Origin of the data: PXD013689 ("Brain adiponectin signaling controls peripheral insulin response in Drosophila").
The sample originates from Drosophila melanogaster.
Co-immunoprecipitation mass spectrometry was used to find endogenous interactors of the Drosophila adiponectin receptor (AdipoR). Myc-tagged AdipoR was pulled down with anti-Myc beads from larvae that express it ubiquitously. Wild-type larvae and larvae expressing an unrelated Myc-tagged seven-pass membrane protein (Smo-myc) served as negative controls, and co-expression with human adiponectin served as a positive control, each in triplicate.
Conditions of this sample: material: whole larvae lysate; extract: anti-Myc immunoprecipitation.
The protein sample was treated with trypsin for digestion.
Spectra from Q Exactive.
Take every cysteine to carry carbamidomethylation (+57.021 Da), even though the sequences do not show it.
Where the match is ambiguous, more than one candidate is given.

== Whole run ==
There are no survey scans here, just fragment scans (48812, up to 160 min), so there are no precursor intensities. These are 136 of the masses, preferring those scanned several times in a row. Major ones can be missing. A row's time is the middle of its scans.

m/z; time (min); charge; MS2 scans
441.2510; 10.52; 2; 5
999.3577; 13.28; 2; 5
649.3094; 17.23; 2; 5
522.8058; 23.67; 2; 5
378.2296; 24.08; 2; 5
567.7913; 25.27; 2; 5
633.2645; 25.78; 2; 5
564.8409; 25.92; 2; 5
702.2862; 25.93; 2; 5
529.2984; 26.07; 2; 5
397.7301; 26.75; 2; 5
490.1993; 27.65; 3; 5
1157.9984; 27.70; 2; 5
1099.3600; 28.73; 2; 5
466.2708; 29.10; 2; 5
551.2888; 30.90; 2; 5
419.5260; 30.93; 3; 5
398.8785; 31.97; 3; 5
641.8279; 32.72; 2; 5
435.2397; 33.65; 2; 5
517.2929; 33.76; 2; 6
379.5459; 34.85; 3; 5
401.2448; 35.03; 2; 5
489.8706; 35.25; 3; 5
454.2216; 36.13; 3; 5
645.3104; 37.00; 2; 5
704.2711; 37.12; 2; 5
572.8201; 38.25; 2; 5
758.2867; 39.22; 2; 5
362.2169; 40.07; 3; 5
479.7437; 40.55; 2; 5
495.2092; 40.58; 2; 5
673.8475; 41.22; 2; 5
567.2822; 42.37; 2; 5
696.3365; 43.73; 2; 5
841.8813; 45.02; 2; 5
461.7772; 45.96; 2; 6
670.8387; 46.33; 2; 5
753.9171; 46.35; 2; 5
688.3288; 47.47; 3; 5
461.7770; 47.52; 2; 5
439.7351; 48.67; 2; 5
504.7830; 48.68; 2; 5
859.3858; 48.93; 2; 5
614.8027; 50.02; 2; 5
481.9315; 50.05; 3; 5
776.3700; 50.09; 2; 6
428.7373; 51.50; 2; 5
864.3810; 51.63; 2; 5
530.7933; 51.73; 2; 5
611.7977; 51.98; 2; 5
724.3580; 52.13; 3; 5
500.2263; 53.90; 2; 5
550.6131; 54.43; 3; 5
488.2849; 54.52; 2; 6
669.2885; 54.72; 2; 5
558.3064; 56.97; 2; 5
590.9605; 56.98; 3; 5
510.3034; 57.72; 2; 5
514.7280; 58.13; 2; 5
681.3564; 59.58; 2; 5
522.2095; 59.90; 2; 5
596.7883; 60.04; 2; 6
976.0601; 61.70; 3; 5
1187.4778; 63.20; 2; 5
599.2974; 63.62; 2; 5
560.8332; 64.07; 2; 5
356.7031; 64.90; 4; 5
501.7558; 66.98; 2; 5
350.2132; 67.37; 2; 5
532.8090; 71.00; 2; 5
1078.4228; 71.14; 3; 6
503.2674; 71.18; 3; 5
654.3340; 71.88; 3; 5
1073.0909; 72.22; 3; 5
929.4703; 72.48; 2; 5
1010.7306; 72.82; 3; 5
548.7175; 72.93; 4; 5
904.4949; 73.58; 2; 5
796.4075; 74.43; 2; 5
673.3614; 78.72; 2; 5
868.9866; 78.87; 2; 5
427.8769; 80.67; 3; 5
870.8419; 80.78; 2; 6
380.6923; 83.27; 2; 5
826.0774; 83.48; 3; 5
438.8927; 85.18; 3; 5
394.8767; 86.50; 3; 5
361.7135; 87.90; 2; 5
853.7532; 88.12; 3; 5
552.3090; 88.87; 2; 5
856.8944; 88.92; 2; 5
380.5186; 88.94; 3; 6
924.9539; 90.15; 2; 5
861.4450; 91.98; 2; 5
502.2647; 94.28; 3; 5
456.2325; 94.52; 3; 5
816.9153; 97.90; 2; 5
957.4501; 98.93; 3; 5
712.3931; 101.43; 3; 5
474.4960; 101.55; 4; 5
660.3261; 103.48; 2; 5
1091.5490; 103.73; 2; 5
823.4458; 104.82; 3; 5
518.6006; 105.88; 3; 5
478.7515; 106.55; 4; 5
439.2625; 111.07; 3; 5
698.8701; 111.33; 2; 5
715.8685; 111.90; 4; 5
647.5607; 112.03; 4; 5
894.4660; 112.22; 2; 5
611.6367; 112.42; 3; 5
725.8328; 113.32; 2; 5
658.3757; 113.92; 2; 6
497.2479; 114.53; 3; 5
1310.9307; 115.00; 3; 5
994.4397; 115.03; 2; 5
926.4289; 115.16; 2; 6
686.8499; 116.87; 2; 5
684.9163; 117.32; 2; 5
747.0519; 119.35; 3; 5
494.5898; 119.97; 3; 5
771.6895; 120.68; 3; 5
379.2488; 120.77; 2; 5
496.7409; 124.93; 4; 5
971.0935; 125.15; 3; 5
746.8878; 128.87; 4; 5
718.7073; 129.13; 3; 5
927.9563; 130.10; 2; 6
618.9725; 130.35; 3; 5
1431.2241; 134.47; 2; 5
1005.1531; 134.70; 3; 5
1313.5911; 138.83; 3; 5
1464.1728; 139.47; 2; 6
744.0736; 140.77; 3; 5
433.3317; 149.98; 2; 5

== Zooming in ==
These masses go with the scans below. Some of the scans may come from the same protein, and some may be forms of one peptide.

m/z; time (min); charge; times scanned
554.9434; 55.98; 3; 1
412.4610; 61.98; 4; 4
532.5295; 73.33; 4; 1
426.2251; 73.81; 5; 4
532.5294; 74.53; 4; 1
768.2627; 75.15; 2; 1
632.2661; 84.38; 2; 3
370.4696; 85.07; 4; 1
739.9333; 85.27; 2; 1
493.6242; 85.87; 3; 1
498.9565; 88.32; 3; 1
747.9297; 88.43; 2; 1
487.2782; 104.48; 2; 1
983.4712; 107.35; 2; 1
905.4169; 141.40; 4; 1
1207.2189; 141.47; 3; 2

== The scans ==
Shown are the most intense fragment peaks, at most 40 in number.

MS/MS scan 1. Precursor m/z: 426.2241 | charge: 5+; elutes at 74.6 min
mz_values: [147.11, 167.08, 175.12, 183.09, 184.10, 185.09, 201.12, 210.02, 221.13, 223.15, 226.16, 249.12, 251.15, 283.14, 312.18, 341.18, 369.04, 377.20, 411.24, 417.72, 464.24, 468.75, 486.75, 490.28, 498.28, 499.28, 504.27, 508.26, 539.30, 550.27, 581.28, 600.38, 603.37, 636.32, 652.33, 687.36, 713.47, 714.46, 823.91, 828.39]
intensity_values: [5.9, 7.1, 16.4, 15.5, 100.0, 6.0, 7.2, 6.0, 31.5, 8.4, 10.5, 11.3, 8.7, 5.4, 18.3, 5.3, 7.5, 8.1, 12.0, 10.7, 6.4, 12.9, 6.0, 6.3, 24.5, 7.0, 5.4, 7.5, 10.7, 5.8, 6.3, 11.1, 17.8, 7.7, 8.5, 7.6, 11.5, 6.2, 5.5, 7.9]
Suggested sequence: (ac)-AAAPKDIEKPHVGDSASVHR
Estimated confidence: 90%
From: Small ribosomal subunit protein uS10 (RpS20, P55828)
Peak assignments: 175.12 -> y1; 312.18 -> y2; 411.24 -> y3; 498.28 -> y4; 828.39 -> y8; 464.24 -> y9++; 581.28 -> y11++; 823.91 -> y15++; 185.09 -> b2; 636.32 -> y12-H2O++; 341.18 -> int. PKD

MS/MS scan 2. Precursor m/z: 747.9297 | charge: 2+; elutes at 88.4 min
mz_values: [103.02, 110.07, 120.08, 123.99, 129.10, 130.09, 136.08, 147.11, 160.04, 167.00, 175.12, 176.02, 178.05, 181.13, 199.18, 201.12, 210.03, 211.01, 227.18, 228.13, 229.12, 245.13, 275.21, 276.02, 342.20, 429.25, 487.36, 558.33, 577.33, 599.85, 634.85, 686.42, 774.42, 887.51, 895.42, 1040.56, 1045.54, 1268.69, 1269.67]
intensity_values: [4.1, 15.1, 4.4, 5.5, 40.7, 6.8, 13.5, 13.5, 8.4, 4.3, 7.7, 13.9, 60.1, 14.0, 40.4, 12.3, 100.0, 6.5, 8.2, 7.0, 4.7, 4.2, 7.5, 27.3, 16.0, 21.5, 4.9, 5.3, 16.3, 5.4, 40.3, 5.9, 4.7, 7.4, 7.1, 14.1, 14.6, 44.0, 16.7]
Suggested sequence: IIDLH(ox)SPSEIVKK
Estimated confidence: 70%
Other contenders: IIDLHSP(ox)SEIVKK (5%)
From: Small ribosomal subunit protein uS10 (RpS20, P55828), if the peptide is right
Peak assignments, taking the likeliest candidate: 147.11 -> y1; 275.21 -> y2; 487.36 -> y4; 577.33 -> y10++; 1268.69 -> y11; 634.85 -> y11++; 227.18 -> b2; 342.20 -> b3; 129.10 -> y1-H2O; 130.09 -> y1-NH3; 199.18 -> a2; 110.07 -> Imm-H

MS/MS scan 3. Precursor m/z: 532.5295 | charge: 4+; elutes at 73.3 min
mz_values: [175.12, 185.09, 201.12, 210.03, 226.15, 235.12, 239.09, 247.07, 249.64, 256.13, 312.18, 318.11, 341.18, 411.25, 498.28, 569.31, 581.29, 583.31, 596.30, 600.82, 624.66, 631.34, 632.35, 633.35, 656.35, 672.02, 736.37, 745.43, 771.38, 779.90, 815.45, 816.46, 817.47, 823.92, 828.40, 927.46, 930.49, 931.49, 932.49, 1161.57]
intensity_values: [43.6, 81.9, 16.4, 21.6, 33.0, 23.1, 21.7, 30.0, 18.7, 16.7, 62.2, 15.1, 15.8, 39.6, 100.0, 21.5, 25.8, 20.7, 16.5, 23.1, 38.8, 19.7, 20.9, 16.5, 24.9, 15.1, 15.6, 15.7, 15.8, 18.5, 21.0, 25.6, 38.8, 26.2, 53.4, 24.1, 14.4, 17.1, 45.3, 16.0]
The same neutral mass as scan 1, in a different charge state. Shared peaks include that scan's b2, y1, y2, y3, y4, y8, y11++ and y15++.
Suggested sequence: (ac)-AAAPKDIEKPHVGDSASVHR
Estimated confidence: 99%
From: Small ribosomal subunit protein uS10 (RpS20, P55828)
Peak assignments: 175.12 -> y1; 312.18 -> y2; 411.25 -> y3; 498.28 -> y4; 249.64 -> y4++; 569.31 -> y5; 656.35 -> y6; 771.38 -> y7; 828.40 -> y8; 927.46 -> y9; 1161.57 -> y11; 581.29 -> y11++; 823.92 -> y15++; 624.66 -> y17+++; 672.02 -> y19+++; 185.09 -> b2; 256.13 -> b3; 596.30 -> b6; 600.82 -> b11++; 779.90 -> b15++; 226.15 -> int. PK; 235.12 -> int. PH; 341.18 -> int. PKD; 583.31 -> int. PKDIE

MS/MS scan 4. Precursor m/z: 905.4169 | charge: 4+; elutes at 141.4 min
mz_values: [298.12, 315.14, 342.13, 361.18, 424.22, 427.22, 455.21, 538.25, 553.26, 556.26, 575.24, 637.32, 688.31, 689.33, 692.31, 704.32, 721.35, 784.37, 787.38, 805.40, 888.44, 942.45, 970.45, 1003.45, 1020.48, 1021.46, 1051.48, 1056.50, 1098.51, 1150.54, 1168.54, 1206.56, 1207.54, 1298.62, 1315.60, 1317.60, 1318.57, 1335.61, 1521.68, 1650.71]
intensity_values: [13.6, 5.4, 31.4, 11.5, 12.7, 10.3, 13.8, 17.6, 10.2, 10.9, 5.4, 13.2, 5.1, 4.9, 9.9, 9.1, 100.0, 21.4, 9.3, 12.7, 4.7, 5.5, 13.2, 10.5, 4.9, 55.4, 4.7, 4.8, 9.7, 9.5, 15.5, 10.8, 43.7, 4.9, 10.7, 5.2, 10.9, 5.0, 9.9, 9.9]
Suggested sequence: VSLTCMITDFFPEDITVEWQWNGQPAENYK
Estimated confidence: 90%
Peak assignments: 424.22 -> y3; 553.26 -> y4; 721.35 -> y6; 361.18 -> y6++; 1020.48 -> y9; 1206.56 -> y10; 692.31 -> b6; 805.40 -> b7; 1021.46 -> b9; 1168.54 -> b10; 1315.60 -> b11; 704.32 -> y6-NH3; 1317.60 -> y11-NH3; 787.38 -> b7-H2O; 888.44 -> b8-H2O; 1003.45 -> b9-H2O; 1150.54 -> b10-H2O; 315.14 -> int. WQ; 342.13 -> int. PED; 455.21 -> int. PEDI; 556.26 -> int. PEDIT

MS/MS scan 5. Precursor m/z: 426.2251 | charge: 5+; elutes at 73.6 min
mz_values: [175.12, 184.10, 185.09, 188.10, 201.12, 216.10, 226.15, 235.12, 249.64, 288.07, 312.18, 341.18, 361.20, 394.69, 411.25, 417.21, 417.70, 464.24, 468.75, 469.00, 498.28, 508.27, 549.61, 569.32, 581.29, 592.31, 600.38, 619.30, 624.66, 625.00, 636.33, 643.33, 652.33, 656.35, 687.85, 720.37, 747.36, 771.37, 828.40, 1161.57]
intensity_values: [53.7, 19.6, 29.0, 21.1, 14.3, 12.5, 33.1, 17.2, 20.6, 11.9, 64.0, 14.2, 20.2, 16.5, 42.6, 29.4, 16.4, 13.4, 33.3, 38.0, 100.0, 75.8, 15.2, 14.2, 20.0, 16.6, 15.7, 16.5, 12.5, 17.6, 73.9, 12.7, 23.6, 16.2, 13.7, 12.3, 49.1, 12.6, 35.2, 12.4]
Same neutral mass as scan 3, at another charge and at about the same time. Shared peaks include that scan's y4++, y5, y6, y7, y8, y11, y11++ and y17+++.
Suggested sequence: (ac)-AAAPKDIEKPHVGDSASVHR
Estimated confidence: 99%
From: Small ribosomal subunit protein uS10 (RpS20, P55828)
Peak assignments: 175.12 -> y1; 312.18 -> y2; 411.25 -> y3; 498.28 -> y4; 249.64 -> y4++; 569.32 -> y5; 656.35 -> y6; 771.37 -> y7; 828.40 -> y8; 464.24 -> y9++; 1161.57 -> y11; 581.29 -> y11++; 549.61 -> y15+++; 592.31 -> y16+++; 624.66 -> y17+++; 185.09 -> b2; 226.15 -> int. PK; 235.12 -> int. PH; 341.18 -> int. PKD; 625.00 -> y17+++ M+1

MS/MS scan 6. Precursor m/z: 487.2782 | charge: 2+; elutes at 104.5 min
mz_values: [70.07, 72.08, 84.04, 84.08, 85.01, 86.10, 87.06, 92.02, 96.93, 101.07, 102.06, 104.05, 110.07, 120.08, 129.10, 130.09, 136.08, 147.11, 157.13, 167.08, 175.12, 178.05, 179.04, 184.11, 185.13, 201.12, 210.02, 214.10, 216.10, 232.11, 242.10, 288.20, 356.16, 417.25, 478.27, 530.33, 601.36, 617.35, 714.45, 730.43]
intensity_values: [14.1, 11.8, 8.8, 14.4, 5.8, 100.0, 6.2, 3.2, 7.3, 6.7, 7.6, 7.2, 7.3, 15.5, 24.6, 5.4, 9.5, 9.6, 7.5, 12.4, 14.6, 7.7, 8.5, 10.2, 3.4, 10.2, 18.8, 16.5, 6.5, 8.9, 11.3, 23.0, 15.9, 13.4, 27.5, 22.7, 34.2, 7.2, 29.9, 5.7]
Suggested sequence: QMLALELR
Estimated confidence: 99%
From: Sarcomere length short, isoform B (sals, Q9VGN4)
Peak assignments: 175.12 -> y1; 288.20 -> y2; 417.25 -> y3; 530.33 -> y4; 601.36 -> y5; 714.45 -> y6; 242.10 -> b2-H2O; 356.16 -> b3-NH3; 101.07 -> a1; 232.11 -> a2; 478.27 -> parent-H2O++; 157.13 -> int. LA-CO; 185.13 -> int. LA; 84.04 -> Imm-E-H2O; 86.10 -> Imm-L/I; 102.06 -> Imm-E; 104.05 -> Imm-M

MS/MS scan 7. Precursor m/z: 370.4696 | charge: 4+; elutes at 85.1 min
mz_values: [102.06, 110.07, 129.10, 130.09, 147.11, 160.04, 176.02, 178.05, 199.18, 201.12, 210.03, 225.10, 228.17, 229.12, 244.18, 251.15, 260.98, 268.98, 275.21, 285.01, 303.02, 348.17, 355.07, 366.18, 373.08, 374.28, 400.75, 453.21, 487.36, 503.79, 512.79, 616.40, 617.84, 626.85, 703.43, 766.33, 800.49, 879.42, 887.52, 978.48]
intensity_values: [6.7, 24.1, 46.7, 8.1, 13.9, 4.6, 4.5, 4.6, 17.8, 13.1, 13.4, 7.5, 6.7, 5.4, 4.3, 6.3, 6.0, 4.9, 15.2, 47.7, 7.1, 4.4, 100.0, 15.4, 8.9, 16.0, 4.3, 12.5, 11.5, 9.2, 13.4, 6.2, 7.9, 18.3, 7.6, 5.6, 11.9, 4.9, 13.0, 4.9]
Suggested sequence: IIDLHSPSEIVKK
Estimated confidence: 99%
From: Small ribosomal subunit protein uS10 (RpS20, P55828)
Peak assignments: 147.11 -> y1; 275.21 -> y2; 374.28 -> y3; 487.36 -> y4; 244.18 -> y4++; 616.40 -> y5; 703.43 -> y6; 800.49 -> y7; 400.75 -> y7++; 887.52 -> y8; 512.79 -> y9++; 626.85 -> y11++; 129.10 -> y1-H2O; 130.09 -> y1-NH3; 503.79 -> y9-H2O++; 617.84 -> y11-H2O++; 199.18 -> a2; 366.18 -> int. DLH; 453.21 -> int. DLHS; 102.06 -> Imm-E; 110.07 -> Imm-H

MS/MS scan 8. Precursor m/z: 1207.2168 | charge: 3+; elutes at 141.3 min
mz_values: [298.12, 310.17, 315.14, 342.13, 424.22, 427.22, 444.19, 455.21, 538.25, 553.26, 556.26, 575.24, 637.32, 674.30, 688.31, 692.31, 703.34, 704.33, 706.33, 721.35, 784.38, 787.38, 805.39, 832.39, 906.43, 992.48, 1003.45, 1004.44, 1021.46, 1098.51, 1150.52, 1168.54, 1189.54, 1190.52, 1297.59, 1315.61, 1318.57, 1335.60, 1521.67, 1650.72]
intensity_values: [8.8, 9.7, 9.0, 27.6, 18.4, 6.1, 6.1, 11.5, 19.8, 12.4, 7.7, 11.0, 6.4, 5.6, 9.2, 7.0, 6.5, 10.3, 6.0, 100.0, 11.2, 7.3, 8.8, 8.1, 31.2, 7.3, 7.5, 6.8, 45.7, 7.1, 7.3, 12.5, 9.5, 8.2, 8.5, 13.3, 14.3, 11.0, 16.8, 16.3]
Compared with scan 4, this peptide measures about 0.99 Da heavier. Shared peaks include that scan's b6, b7, b9, b10, b11, y3, y4 and y6.
Suggested sequence: VSLTCMITDFFPEDITVEWQWN(deam)GQPAENYK
Estimated confidence: 90%
Peak assignments: 310.17 -> y2; 424.22 -> y3; 553.26 -> y4; 721.35 -> y6; 1335.60 -> y11; 1521.67 -> y12; 1650.72 -> y13; 692.31 -> b6; 805.39 -> b7; 1021.46 -> b9; 1168.54 -> b10; 1315.61 -> b11; 703.34 -> y6-H2O; 704.33 -> y6-NH3; 832.39 -> y7-NH3; 1189.54 -> y10-H2O; 1190.52 -> y10-NH3; 1318.57 -> y11-NH3; 674.30 -> b6-H2O; 787.38 -> b7-H2O; 1003.45 -> b9-H2O; 1150.52 -> b10-H2O; 1297.59 -> b11-H2O; 315.14 -> int. WQ; 342.13 -> int. PED; 444.19 -> int. EWQ; 455.21 -> int. PEDI; 556.26 -> int. PEDIT

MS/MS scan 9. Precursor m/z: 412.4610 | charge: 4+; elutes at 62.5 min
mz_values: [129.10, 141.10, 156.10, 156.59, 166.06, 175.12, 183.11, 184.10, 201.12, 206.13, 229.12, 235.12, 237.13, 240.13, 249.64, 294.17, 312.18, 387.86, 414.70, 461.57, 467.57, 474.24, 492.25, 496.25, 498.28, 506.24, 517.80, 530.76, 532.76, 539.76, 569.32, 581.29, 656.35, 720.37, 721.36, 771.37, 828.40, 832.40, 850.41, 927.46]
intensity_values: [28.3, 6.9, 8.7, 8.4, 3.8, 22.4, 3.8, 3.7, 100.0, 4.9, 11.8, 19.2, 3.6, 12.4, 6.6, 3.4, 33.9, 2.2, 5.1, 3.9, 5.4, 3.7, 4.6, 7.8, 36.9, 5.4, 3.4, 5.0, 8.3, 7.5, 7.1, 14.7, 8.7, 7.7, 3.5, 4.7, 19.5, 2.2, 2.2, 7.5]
Compared with scan 1, this peptide measures about 480.27 Da lighter. The peaks in common include that scan's y1, y2, y4, y8 and y11++.
Suggested sequence: DIEKPHVGDSASVHR
Estimated confidence: 99%
From: Small ribosomal subunit protein uS10 (RpS20, P55828)
Peak assignments: 175.12 -> y1; 312.18 -> y2; 156.59 -> y2++; 206.13 -> y3++; 498.28 -> y4; 249.64 -> y4++; 569.32 -> y5; 656.35 -> y6; 771.37 -> y7; 828.40 -> y8; 414.70 -> y8++; 927.46 -> y9; 532.76 -> y10++; 581.29 -> y11++; 387.86 -> y11+++; 229.12 -> b2; 720.37 -> b6; 496.25 -> b9++; 539.76 -> b10++; 294.17 -> y2-H2O; 235.12 -> b4-NH3++; 530.76 -> b10-H2O++; 201.12 -> a2; 237.13 -> int. HV; 492.25 -> int. EKPH; 506.24 -> int. PHVGD

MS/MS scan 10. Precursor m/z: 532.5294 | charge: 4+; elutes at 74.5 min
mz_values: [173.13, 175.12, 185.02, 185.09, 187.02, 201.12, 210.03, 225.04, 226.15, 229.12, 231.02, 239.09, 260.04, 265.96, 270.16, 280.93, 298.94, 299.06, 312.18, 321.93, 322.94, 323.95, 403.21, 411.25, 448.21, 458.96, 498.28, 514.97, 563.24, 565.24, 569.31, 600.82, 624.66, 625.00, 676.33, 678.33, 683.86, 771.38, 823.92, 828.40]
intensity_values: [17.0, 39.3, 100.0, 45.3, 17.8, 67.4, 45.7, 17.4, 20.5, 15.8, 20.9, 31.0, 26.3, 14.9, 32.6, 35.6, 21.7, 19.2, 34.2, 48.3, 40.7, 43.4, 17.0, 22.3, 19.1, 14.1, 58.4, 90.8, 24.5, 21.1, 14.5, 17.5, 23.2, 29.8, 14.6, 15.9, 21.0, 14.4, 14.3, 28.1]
The same precursor as scan 3. Recurring here: that scan's y2, y3, y4, y5, y7, y8, y15++ and y17+++.
Suggested sequence: (ac)-AAAPKDIEKPHVGDSASVHR
Estimated confidence: 99%
From: Small ribosomal subunit protein uS10 (RpS20, P55828)
Peak assignments: 175.12 -> y1; 312.18 -> y2; 411.25 -> y3; 498.28 -> y4; 569.31 -> y5; 771.38 -> y7; 828.40 -> y8; 823.92 -> y15++; 624.66 -> y17+++; 185.09 -> b2; 600.82 -> b11++; 625.00 -> y17+++ M+1

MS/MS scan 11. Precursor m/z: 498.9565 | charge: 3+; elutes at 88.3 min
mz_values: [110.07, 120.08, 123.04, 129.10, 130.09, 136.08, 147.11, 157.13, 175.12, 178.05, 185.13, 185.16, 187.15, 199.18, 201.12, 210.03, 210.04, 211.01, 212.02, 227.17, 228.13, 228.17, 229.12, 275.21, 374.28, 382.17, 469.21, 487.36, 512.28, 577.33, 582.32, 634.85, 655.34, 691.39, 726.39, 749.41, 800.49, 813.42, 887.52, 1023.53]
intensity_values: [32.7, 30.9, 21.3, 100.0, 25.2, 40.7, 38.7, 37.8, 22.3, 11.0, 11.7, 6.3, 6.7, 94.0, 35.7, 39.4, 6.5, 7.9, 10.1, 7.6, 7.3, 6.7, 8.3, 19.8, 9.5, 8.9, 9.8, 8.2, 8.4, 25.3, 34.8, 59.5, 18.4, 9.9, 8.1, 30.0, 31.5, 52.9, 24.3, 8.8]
Compared with scan 7, the neutral mass is about 16.00 Da heavier. Shared peaks include scan 7's y1, y2, y3, y4, y7 and y8. Moved by the same mass, divided by the ion's charge: scan 7's y11++ to 634.85.
Suggested sequence: IIDLH(ox)SPSEIVKK
Estimated confidence: 75%
From: Small ribosomal subunit protein uS10 (RpS20, P55828), if the peptide is right
Peak assignments: 147.11 -> y1; 275.21 -> y2; 374.28 -> y3; 487.36 -> y4; 800.49 -> y7; 887.52 -> y8; 577.33 -> y10++; 634.85 -> y11++; 691.39 -> y12++; 227.17 -> b2; 129.10 -> y1-H2O; 130.09 -> y1-NH3; 512.28 -> y9-NH3++; 199.18 -> a2; 201.12 -> int. ID-CO; 228.17 -> int. VK; 229.12 -> int. ID; 382.17 -> int. DLH(ox); 469.21 -> int. DLH(ox)S; 110.07 -> Imm-H

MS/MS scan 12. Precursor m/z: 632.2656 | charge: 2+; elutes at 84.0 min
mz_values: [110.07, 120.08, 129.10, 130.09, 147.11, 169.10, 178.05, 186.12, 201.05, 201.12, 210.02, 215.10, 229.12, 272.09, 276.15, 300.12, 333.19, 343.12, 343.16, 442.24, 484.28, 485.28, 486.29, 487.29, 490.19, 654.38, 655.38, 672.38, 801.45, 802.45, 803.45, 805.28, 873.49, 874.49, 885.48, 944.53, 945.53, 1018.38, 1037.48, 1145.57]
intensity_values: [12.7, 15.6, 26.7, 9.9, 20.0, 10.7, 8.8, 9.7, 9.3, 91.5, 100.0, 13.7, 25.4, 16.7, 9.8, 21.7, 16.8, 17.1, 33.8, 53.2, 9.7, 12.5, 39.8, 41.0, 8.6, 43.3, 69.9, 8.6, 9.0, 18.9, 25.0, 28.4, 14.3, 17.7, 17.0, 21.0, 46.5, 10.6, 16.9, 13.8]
Suggested sequence: LDEDDVDGEEK
Estimated confidence: 60%
From: Sarcomere length short, isoform B (sals, Q9VGN4), if the peptide is right
Peak assignments: 147.11 -> y1; 276.15 -> y2; 229.12 -> b2; 129.10 -> y1-H2O; 130.09 -> y1-NH3; 1018.38 -> y9-NH3; 201.12 -> a2

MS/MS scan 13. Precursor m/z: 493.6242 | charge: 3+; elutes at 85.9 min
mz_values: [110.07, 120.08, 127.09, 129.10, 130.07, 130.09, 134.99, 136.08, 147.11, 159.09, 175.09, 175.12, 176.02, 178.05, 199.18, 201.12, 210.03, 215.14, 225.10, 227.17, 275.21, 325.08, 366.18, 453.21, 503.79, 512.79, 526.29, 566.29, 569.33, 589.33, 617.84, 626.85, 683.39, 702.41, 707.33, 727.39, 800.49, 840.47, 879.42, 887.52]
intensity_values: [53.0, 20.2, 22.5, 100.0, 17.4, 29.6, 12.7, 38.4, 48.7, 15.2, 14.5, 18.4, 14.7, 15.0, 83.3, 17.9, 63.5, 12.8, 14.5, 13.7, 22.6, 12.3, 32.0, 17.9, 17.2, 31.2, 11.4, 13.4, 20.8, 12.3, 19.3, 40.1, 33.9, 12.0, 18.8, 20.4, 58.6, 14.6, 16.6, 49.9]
Same neutral mass as scan 7, at another charge. Recurring here: that scan's y1, y2, y7, y8, y9++ and y11++.
Suggested sequence: IIDLHSPSEIVKK
Estimated confidence: 99%
From: Small ribosomal subunit protein uS10 (RpS20, P55828)
Peak assignments: 147.11 -> y1; 275.21 -> y2; 800.49 -> y7; 887.52 -> y8; 512.79 -> y9++; 569.33 -> y10++; 626.85 -> y11++; 683.39 -> y12++; 227.17 -> b2; 129.10 -> y1-H2O; 130.09 -> y1-NH3; 503.79 -> y9-H2O++; 617.84 -> y11-H2O++; 199.18 -> a2; 225.10 -> int. HS; 366.18 -> int. DLH; 453.21 -> int. DLHS; 526.29 -> int. PSEIV; 110.07 -> Imm-H

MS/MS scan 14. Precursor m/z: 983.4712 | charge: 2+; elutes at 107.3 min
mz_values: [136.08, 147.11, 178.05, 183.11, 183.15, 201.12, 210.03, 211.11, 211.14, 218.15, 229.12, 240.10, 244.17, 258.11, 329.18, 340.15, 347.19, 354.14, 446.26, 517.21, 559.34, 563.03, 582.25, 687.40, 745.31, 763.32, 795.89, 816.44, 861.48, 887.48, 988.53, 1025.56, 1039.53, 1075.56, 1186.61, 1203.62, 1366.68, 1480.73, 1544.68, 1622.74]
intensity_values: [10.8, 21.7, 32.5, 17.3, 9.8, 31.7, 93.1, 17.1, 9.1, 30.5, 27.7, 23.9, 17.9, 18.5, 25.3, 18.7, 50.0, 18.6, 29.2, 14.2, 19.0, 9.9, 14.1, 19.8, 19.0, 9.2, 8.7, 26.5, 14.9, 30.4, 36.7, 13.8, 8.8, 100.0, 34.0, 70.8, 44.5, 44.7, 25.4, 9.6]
Suggested sequence: EVEQNYQSTAEQLVEAK
Estimated confidence: 99%
From: Sarcomere length short, isoform B (sals, Q9VGN4)
Peak assignments: 147.11 -> y1; 218.15 -> y2; 347.19 -> y3; 446.26 -> y4; 559.34 -> y5; 687.40 -> y6; 816.44 -> y7; 887.48 -> y8; 988.53 -> y9; 1075.56 -> y10; 1203.62 -> y11; 1366.68 -> y12; 1480.73 -> y13; 229.12 -> b2; 763.32 -> b6; 329.18 -> y3-H2O; 795.89 -> y14-H2O++; 211.11 -> b2-H2O; 340.15 -> b3-H2O; 582.25 -> b5-H2O; 745.31 -> b6-H2O; 201.12 -> a2; 240.10 -> int. EQ-H2O; 258.11 -> int. EQ; 136.08 -> Imm-Y

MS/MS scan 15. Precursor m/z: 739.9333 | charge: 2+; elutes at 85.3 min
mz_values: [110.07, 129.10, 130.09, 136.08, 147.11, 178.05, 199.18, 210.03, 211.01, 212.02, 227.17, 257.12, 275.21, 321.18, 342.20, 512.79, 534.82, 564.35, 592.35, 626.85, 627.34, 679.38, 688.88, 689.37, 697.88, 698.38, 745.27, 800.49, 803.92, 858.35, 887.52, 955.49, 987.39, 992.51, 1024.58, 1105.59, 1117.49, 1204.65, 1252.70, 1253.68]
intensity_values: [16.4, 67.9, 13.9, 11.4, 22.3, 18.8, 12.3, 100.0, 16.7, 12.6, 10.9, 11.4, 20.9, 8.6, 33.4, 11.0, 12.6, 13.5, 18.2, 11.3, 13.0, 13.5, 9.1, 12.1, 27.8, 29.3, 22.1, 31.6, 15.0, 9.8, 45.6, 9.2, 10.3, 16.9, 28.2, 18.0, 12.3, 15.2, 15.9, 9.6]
The same neutral mass as scan 13, in a different charge state. The peaks in common include that scan's b2, y1, y2, y7, y8, y9++ and y11++.
Suggested sequence: IIDLHSPSEIVKK
Estimated confidence: 99%
From: Small ribosomal subunit protein uS10 (RpS20, P55828)
Peak assignments: 147.11 -> y1; 275.21 -> y2; 800.49 -> y7; 887.52 -> y8; 1024.58 -> y9; 512.79 -> y9++; 1252.70 -> y11; 626.85 -> y11++; 227.17 -> b2; 342.20 -> b3; 592.35 -> b5; 679.38 -> b6; 992.51 -> b9; 1105.59 -> b10; 1204.65 -> b11; 129.10 -> y1-H2O; 130.09 -> y1-NH3; 199.18 -> a2; 564.35 -> a5; 110.07 -> Imm-H; 627.34 -> y11++ M+1

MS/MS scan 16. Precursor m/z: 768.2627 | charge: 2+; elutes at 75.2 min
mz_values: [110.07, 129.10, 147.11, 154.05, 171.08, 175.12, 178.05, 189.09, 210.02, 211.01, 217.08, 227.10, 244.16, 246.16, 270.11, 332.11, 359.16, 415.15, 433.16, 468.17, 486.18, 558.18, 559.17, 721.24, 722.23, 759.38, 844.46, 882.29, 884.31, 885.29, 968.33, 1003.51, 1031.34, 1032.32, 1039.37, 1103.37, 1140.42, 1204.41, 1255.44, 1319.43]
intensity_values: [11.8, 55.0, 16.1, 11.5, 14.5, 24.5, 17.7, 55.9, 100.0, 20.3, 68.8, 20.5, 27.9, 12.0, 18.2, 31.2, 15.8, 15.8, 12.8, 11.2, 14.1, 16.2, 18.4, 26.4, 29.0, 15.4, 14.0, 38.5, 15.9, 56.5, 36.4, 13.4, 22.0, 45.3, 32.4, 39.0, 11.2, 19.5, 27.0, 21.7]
Suggested sequence: unknown

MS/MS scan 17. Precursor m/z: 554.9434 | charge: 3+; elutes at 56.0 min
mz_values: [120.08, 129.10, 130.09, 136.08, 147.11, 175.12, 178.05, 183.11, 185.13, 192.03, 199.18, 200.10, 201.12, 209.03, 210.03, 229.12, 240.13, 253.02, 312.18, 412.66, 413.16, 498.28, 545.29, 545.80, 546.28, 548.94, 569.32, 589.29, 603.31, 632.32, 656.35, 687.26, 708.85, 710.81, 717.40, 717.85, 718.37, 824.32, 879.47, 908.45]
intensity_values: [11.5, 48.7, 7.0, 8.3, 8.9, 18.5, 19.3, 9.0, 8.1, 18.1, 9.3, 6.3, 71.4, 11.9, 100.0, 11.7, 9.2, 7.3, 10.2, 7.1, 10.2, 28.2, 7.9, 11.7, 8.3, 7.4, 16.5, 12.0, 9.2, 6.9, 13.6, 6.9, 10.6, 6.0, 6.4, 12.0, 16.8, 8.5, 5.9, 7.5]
Suggested sequence: DIEKPH(ox)VGDSASVHR
Estimated confidence: 40%
Other contenders: DIEKP(ox)HVGDSASVHR (30%)
From: Small ribosomal subunit protein uS10 (RpS20, P55828), if the peptide is right
Peak assignments, taking the likeliest candidate: 175.12 -> y1; 312.18 -> y2; 498.28 -> y4; 569.32 -> y5; 656.35 -> y6; 589.29 -> y11++; 717.85 -> y13++; 229.12 -> b2; 708.85 -> y13-H2O++; 201.12 -> a2; 548.94 -> parent-H2O+++

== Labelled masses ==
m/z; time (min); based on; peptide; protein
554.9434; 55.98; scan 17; DIEKPH(ox)VGDSASVHR (only a guess); RpS20, if the peptide is right
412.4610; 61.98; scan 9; DIEKPHVGDSASVHR; RpS20
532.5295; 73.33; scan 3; (ac)-AAAPKDIEKPHVGDSASVHR; RpS20
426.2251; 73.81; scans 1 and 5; (ac)-AAAPKDIEKPHVGDSASVHR; RpS20
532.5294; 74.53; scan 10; (ac)-AAAPKDIEKPHVGDSASVHR; RpS20
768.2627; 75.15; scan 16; unlabelled; -
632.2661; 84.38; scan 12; LDEDDVDGEEK (uncertain); sals, if the peptide is right
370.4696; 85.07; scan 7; IIDLHSPSEIVKK; RpS20
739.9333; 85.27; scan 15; IIDLHSPSEIVKK; RpS20
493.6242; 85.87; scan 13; IIDLHSPSEIVKK; RpS20
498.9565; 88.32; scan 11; IIDLH(ox)SPSEIVKK (uncertain); RpS20, if the peptide is right
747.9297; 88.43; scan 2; IIDLH(ox)SPSEIVKK (uncertain); RpS20, if the peptide is right
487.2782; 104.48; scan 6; QMLALELR; sals
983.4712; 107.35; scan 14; EVEQNYQSTAEQLVEAK; sals
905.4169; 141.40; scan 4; VSLTCMITDFFPEDITVEWQWNGQPAENYK; -
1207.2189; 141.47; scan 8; VSLTCMITDFFPEDITVEWQWN(deam)GQPAENYK; -

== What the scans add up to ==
- Scans 1, 3, 5, 7, 9, 10, 13 and 15: 3 peptides of Small ribosomal subunit protein uS10 (RpS20, P55828). These scans cover residues 2-21 and 90-102 of its 120 residues. Scans 2, 11 and 17 may belong here too.
- Scans 6 and 14: 2 peptides of Sarcomere length short, isoform B (sals, Q9VGN4). These scans cover residues 555-562 and 633-649 of its 935 residues. Scan 12 may belong here too.